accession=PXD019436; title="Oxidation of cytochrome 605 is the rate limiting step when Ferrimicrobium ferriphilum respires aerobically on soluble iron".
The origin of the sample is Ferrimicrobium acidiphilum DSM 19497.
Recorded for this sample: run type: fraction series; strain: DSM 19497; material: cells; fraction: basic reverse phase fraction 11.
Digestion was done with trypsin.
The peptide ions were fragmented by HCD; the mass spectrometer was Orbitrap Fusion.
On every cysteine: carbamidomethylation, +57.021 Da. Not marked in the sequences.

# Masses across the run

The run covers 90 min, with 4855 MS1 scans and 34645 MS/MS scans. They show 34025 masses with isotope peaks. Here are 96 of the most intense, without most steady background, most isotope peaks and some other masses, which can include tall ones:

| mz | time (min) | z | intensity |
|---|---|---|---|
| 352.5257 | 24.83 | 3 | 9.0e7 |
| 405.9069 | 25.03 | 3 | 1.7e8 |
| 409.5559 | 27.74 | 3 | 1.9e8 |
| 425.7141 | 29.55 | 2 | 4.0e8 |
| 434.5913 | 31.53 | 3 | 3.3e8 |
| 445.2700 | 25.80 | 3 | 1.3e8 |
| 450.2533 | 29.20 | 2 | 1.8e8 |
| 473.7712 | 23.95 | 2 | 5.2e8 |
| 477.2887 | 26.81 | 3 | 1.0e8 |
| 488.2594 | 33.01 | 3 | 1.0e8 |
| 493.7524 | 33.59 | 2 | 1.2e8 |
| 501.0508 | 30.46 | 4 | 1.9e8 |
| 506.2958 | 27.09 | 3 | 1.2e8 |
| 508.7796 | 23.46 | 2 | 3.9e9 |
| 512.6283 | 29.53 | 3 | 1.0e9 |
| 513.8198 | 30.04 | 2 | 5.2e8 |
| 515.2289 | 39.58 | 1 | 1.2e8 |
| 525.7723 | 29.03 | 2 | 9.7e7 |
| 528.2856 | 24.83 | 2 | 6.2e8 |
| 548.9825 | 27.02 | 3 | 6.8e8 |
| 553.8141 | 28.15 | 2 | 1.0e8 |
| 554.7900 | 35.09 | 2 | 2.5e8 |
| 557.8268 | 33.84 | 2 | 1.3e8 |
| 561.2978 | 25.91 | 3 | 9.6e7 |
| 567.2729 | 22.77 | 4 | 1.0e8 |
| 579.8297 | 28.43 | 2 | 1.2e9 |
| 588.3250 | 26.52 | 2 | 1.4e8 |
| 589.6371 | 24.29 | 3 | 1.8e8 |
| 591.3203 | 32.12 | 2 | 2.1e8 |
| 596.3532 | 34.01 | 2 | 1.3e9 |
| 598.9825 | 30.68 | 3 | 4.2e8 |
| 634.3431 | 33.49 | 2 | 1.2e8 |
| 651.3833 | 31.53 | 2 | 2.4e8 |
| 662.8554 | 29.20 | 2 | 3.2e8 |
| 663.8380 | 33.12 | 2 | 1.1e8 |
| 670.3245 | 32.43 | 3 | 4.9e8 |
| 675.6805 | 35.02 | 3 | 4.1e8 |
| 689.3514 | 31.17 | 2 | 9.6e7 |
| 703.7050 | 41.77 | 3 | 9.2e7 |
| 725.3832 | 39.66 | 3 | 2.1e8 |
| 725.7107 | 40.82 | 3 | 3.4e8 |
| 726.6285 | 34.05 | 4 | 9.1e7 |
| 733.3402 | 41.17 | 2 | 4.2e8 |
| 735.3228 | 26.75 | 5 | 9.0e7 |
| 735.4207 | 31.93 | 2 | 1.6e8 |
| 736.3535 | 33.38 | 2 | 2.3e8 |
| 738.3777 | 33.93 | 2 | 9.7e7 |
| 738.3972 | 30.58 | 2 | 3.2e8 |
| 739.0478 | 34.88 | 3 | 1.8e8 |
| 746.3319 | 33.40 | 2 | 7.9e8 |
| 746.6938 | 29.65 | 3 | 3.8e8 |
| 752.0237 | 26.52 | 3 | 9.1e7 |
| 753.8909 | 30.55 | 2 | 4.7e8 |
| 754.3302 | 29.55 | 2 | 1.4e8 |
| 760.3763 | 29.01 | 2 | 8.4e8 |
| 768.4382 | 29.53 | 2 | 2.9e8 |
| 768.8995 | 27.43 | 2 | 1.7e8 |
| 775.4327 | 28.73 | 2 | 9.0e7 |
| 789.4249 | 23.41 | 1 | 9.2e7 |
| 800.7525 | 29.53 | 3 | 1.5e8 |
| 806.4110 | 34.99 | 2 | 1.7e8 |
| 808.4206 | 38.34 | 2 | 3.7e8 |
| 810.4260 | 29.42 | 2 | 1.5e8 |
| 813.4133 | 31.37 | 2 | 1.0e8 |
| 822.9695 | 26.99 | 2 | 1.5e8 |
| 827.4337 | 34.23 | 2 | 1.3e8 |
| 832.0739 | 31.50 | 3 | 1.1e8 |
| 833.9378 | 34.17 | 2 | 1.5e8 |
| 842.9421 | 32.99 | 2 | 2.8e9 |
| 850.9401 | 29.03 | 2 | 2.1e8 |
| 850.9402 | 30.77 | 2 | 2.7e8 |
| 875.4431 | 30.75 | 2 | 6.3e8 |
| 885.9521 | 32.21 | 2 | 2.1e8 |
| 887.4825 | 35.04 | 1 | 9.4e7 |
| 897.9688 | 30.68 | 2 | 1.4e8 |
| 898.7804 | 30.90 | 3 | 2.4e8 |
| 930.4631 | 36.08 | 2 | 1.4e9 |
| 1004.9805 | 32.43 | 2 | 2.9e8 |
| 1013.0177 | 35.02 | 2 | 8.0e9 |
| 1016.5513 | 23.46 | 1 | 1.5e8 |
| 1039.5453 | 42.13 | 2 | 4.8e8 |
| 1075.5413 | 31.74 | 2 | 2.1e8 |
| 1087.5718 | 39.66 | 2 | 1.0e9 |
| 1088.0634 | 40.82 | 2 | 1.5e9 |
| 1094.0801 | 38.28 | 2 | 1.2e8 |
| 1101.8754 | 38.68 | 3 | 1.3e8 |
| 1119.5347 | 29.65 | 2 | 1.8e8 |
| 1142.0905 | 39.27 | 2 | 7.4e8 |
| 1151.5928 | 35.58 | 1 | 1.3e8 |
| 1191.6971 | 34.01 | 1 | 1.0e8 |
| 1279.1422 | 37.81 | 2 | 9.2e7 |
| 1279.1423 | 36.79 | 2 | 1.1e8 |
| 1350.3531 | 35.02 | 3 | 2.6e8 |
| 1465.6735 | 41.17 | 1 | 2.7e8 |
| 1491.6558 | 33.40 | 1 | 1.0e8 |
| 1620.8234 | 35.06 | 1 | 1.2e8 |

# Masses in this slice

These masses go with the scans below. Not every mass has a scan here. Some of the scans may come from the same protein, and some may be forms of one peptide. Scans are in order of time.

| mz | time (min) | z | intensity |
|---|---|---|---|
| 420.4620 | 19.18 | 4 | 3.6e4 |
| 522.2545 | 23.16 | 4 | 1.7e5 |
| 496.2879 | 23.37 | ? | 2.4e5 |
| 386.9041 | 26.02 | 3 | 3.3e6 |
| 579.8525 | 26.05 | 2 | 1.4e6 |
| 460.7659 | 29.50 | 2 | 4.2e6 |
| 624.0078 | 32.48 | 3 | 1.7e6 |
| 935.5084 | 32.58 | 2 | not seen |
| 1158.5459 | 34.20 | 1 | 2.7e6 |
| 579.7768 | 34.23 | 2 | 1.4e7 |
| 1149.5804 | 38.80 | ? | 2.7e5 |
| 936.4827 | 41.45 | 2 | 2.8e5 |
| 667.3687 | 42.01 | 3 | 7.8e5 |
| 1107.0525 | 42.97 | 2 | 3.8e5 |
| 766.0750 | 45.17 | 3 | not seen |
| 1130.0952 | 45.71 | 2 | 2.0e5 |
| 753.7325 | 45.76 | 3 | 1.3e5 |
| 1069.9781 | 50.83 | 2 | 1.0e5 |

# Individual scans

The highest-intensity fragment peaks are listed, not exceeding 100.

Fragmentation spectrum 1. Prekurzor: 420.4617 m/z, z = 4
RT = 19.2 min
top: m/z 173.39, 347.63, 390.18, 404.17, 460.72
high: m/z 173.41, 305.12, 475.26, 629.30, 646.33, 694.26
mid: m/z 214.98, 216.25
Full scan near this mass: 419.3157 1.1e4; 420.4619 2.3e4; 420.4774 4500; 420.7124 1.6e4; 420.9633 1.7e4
Ions assigned:
347.63,b6²⁺
404.17,b7²⁺
460.72,b8²⁺
475.26,y4
629.30,y6-NH3
646.33,y6
694.26,b6
Peptide matches:
* HCMAHGILLGNDGRK | fairly high

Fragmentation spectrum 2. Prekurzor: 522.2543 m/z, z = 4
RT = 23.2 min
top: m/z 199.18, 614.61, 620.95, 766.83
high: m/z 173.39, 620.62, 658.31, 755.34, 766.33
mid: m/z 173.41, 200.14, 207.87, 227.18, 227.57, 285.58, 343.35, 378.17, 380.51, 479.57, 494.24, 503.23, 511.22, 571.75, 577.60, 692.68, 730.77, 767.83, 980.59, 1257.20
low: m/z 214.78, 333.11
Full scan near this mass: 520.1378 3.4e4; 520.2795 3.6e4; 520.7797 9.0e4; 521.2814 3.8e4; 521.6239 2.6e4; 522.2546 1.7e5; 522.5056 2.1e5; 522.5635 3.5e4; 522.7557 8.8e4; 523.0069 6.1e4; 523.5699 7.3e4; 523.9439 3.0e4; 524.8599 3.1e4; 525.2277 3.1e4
Ions assigned:
199.18,a2
200.14,internal AK
227.18,b2
378.17,y5²⁺
503.23,y7²⁺
511.22,y11³⁺
571.75,y8²⁺
577.60,y13³⁺
620.62,y14³⁺
620.95,y14³⁺ 13C
658.31,y15³⁺
755.34,y5
766.33,y11²⁺
766.83,y11²⁺ 13C
Peptide matches:
* LIEAKPYEHSYPHCWR | fairly high

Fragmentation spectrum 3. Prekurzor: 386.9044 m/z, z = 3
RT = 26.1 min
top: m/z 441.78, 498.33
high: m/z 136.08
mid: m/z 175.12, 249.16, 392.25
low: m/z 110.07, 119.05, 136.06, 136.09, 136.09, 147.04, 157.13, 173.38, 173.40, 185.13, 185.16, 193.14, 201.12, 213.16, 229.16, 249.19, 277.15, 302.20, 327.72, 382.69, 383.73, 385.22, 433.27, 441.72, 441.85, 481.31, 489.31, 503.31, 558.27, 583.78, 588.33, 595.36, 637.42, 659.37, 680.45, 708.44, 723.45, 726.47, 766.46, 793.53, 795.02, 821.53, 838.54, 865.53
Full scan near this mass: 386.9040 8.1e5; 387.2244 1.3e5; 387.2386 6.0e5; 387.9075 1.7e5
Ions assigned:
136.08,Y immonium
175.12,y1
185.16,internal LV-CO
213.16,internal LV
249.16,a2
277.15,b2
327.72,y5²⁺
383.73,y6-NH3²⁺
385.22,internal VER
392.25,y6²⁺
433.27,y7-NH3²⁺
441.78,y7²⁺
481.31,y4-NH3
498.33,y8²⁺
637.42,y5-NH3
766.46,y6-NH3
865.53,y7-NH3
Peptide matches:
* YLVERPLLR | high

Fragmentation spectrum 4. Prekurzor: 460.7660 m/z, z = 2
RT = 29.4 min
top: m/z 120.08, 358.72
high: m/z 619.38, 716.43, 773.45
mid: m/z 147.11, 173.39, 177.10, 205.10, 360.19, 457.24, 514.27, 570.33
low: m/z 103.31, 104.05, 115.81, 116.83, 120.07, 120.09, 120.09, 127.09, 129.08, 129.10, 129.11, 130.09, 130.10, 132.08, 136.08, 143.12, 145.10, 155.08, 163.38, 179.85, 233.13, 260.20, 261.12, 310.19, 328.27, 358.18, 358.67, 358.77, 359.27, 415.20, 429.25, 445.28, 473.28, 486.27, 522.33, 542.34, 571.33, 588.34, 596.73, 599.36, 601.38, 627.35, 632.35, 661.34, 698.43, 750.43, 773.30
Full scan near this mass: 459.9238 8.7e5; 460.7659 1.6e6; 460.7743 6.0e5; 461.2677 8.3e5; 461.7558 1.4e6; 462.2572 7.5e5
Ions assigned:
120.08,F immonium
127.09,internal GP-CO
129.10,y1-H2O
130.09,y1-NH3
136.08,Y immonium
147.11,y1
155.08,internal GP
177.10,a2
205.10,b2
233.13,internal PY-CO
260.20,y2
261.12,internal PY
310.19,y5²⁺
358.18,internal PPY
358.72,y6²⁺
359.27,y3
360.19,internal PYV
415.20,internal GPPY
457.24,internal PPYV
473.28,internal PYVI
522.33,y4
570.33,internal PPYVI
619.38,y5
661.34,b6
716.43,y6
773.45,y7
Peptide matches:
* FGPPYVIK | high

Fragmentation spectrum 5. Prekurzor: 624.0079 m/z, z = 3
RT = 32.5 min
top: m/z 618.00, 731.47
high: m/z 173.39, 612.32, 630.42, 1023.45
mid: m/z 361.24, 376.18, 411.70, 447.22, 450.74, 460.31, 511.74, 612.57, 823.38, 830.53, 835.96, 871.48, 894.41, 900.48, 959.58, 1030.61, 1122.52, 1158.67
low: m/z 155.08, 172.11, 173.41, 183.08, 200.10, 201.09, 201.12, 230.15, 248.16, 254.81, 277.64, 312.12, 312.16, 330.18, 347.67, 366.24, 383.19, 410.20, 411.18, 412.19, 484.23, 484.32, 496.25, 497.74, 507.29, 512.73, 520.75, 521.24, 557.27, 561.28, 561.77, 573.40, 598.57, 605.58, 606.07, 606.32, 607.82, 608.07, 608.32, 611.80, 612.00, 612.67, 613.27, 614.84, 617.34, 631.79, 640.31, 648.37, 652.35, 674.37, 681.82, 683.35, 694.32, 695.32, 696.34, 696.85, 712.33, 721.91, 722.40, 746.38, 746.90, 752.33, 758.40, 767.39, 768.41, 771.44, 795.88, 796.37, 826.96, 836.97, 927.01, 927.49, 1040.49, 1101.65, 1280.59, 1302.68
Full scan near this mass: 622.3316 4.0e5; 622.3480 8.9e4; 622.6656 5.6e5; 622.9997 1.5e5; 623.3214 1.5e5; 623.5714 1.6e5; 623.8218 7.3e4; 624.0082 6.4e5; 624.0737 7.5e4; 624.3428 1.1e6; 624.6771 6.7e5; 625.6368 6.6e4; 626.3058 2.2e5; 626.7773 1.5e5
Ions assigned:
172.11,a2
183.08,b2-NH3
200.10,b2
201.09,internal AE
201.12,internal VT
230.15,y2-H2O
248.16,y2
312.12,b3-NH3
347.67,b6-H2O²⁺
361.24,y3
366.24,y7²⁺
376.18,b7-H2O²⁺
410.20,b4-H2O
411.70,b8-H2O²⁺
412.19,b8-NH3²⁺
447.22,b9-H2O²⁺
460.31,y4
511.74,b10-H2O²⁺
520.75,b10²⁺
557.27,b5-H2O
573.40,y5
611.80,b12-H2O²⁺
618.00,precursor-H2O³⁺
630.42,y6
640.31,b13-H2O²⁺
648.37,y13²⁺
694.32,b6-H2O
695.32,b6-NH3
696.85,b14-H2O²⁺
712.33,b6
721.91,y14²⁺
731.47,y7
746.38,b15-H2O²⁺
752.33,b7-NH3
771.44,y15²⁺
823.38,b8-NH3
826.96,y16-H2O²⁺
830.53,y8
835.96,y16²⁺
871.48,y17²⁺
894.41,b9-NH3
959.58,y9
1023.45,b10-NH3
1030.61,y10
1040.49,b10
1101.65,y11
1122.52,b11-NH3
1158.67,y12
1280.59,b13-NH3
Peptide matches:
* QAEVFHGAAEVTGIVLTK | high

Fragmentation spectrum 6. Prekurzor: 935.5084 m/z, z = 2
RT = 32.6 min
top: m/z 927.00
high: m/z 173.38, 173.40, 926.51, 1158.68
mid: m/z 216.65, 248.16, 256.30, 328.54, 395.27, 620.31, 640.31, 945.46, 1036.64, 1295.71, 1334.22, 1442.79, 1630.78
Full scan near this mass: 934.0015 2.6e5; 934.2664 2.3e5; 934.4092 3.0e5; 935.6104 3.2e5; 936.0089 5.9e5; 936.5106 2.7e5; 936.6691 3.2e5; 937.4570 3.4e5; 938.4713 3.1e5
Ions assigned:
248.16,y2
640.31,b13-H2O²⁺
926.51,precursor-H2O²⁺
927.00,precursor-NH3²⁺
1158.68,y12
1295.71,y13
1442.79,y14
Peptide matches:
* QAEVFHGAAEVTGIVLTK | low

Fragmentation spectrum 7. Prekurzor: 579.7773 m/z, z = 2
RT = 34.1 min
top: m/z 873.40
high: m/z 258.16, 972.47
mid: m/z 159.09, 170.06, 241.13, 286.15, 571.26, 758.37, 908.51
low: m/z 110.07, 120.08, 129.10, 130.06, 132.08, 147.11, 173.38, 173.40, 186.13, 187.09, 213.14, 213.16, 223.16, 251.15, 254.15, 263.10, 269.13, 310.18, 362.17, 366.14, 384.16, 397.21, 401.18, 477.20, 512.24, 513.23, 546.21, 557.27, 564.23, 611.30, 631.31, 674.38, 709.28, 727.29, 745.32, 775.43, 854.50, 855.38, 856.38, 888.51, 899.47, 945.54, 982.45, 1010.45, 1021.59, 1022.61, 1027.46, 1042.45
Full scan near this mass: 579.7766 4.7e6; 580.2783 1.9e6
Ions assigned:
120.08,F immonium
129.10,y1-H2O
147.11,y1
159.09,W immonium
258.16,a2
263.10,internal DF
286.15,b2
310.18,y2
362.17,internal VDF
397.21,y3
401.18,b3
477.20,internal DFVD
512.24,y4
571.26,precursor-NH3²⁺
611.30,y5
758.37,y6
855.38,y7-H2O
856.38,y7-NH3
873.40,y7
972.47,y8
Peptide matches:
* WVDFVDSYK | high

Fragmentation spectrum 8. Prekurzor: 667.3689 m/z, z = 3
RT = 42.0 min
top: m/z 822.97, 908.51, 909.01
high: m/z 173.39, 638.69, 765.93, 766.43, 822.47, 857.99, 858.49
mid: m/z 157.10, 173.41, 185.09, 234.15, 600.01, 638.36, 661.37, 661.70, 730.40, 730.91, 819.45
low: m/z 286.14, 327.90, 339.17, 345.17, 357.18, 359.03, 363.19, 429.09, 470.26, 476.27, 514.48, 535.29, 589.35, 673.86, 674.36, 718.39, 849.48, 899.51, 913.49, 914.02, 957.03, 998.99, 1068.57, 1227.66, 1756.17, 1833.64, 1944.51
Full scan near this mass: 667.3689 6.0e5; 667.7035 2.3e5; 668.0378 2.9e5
Ions assigned:
157.10,a2
185.09,b2
234.15,y2
286.14,b3
339.17,b4-H2O
345.17,y3-H2O
357.18,b4
363.19,y3
470.26,b5
476.27,y4
589.35,y5
638.36,y17³⁺
638.69,y17³⁺ 13C
661.37,precursor-H2O³⁺
661.70,precursor-NH3³⁺
673.86,y11²⁺
674.36,y11²⁺ 13C
718.39,y6
730.40,y12²⁺
730.91,y12²⁺ 13C
765.93,y13²⁺
766.43,y13²⁺ 13C
819.45,y7
822.47,y14²⁺
822.97,y14²⁺ 13C
849.48,y15-NH3²⁺
857.99,y15²⁺
858.49,y15²⁺ 13C
899.51,y16-H2O²⁺
908.51,y16²⁺
909.01,y16²⁺ 13C
957.03,y17²⁺
1068.57,b10
Peptide matches:
* SPTALALRQ[Deamidated]ELTELLESK | fairly high

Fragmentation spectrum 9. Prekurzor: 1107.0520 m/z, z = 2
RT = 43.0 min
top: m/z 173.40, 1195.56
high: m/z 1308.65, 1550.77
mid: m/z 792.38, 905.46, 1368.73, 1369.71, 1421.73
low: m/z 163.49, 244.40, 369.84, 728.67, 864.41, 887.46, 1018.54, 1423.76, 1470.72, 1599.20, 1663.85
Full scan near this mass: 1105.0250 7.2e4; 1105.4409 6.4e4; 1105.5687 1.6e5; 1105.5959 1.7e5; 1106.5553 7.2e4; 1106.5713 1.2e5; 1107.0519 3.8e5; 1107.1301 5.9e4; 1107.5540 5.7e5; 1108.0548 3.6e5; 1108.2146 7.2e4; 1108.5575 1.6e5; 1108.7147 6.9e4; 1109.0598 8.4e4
Ions assigned:
792.38,b7
864.41,y8
887.46,b8-H2O
905.46,b8
1018.54,b9
1195.56,y11
1308.65,y12
1421.73,y13
1550.77,y14
1663.85,y15
Peptide matches:
* VAESYIQ[Deamidated]LLSPFDESSTVAR | fairly high

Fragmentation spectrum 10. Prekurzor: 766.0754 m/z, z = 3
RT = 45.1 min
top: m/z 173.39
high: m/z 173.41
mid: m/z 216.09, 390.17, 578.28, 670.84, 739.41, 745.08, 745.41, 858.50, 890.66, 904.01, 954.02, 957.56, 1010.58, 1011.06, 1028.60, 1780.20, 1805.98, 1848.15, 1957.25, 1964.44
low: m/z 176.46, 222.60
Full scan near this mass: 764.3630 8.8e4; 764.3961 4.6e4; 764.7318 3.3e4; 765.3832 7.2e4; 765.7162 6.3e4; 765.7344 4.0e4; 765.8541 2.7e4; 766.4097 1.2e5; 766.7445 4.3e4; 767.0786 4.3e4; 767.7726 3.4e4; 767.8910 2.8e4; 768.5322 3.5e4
Ions assigned:
390.17,b3
578.28,b10²⁺
745.41,y7
858.50,y8
954.02,y18²⁺
957.56,y9
1010.58,y19²⁺
1028.60,y10
1805.98,y17
Peptide matches:
* M[Oxidation]EITEIDHVAIAVIDLEGAIK | fairly high

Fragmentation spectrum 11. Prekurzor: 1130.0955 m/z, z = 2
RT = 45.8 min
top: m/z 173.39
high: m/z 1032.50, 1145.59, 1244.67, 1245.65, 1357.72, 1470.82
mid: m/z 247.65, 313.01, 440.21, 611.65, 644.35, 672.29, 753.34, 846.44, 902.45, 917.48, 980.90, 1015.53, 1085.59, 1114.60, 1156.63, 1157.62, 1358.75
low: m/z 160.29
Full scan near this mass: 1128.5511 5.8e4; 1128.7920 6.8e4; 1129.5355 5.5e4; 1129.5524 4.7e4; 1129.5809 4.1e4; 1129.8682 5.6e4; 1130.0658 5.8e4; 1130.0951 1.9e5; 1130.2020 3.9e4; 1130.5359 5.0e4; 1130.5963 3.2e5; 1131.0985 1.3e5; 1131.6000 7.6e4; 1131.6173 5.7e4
Ions assigned:
644.35,y6
672.29,b7-H2O
846.44,y8
902.45,b9
917.48,y9
1015.53,b10
1032.50,y10
1114.60,b11
1145.59,y11
1244.67,y12
1357.72,y13
1470.82,y14
Peptide matches:
* SSGEVTEVLLVIDATTGQNGLR | fairly high

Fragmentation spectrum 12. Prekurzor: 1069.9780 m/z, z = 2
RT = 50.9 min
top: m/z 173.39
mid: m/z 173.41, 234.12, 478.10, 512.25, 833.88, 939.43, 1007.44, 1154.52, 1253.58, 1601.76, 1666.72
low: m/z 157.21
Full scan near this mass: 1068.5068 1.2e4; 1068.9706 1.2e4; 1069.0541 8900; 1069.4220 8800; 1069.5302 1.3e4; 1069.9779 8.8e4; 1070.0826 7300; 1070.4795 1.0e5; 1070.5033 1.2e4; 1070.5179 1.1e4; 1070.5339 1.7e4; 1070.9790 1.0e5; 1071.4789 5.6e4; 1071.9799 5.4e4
Ions assigned:
234.12,a2
512.25,internal PWEV
939.43,y16²⁺
1007.44,y9
1154.52,y10
1253.58,y11
1601.76,y14-CH4SO
Peptide matches:
* NFPDPWEVFEEIGADAM[Oxidation]R | low

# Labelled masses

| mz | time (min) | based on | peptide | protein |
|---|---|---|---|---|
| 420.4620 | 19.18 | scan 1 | HCMAHGILLGNDGRK | ileS |
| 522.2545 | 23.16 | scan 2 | LIEAKPYEHSYPHCWR | ileS |
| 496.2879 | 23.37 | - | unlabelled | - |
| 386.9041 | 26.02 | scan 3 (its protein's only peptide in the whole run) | YLVERPLLR | AAA domain (Dynein-like subfamily) (A0A0D8FW56) (rests on one peptide) |
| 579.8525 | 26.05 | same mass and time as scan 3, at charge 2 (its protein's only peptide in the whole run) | YLVERPLLR | AAA domain (Dynein-like subfamily) (A0A0D8FW56) (rests on one peptide) |
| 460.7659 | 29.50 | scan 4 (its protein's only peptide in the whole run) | FGPPYVIK | purD (rests on one peptide) |
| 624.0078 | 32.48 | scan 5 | QAEVFHGAAEVTGIVLTK | ftsY |
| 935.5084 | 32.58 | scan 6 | QAEVFHGAAEVTGIVLTK (uncertain) | ftsY, if the peptide is right |
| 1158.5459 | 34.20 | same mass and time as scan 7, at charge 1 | WVDFVDSYK | ileS |
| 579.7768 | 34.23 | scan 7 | WVDFVDSYK | ileS |
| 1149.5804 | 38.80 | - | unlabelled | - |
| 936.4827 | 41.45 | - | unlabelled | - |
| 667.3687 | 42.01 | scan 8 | SPTALALRQ[Deamidated]ELTELLESK | ftsY |
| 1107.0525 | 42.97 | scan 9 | VAESYIQ[Deamidated]LLSPFDESSTVAR | VOC domain-containing protein (A0A0D8FUD0) |
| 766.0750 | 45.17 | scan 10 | M[Oxidation]EITEIDHVAIAVIDLEGAIK | VOC domain-containing protein (A0A0D8FUD0) |
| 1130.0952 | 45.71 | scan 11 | SSGEVTEVLLVIDATTGQNGLR | ftsY |
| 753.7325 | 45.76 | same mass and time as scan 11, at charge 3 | SSGEVTEVLLVIDATTGQNGLR | ftsY |
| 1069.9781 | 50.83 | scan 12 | NFPDPWEVFEEIGADAM[Oxidation]R (uncertain) | ileS, if the peptide is right |

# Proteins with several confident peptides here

- Scans 1, 2 and 7: 3 peptides of Isoleucine--tRNA ligase (ileS, A0A0D8FWJ5). These scans cover residues 151-159, 405-420 and 609-623 of its 1070 residues. Scan 12 may belong here too.
- Scans 5, 8 and 11: 3 peptides of Signal recognition particle receptor FtsY (ftsY, A0A0D8FW63). These scans cover residues 161-178 and 308-347 of its 399 residues. Scan 6 may belong here too.
- Scans 9 and 10: 2 peptides of VOC domain-containing protein (FEAC_16490, A0A0D8FUD0). These scans cover residues 1-21 and 48-67 of its 135 residues.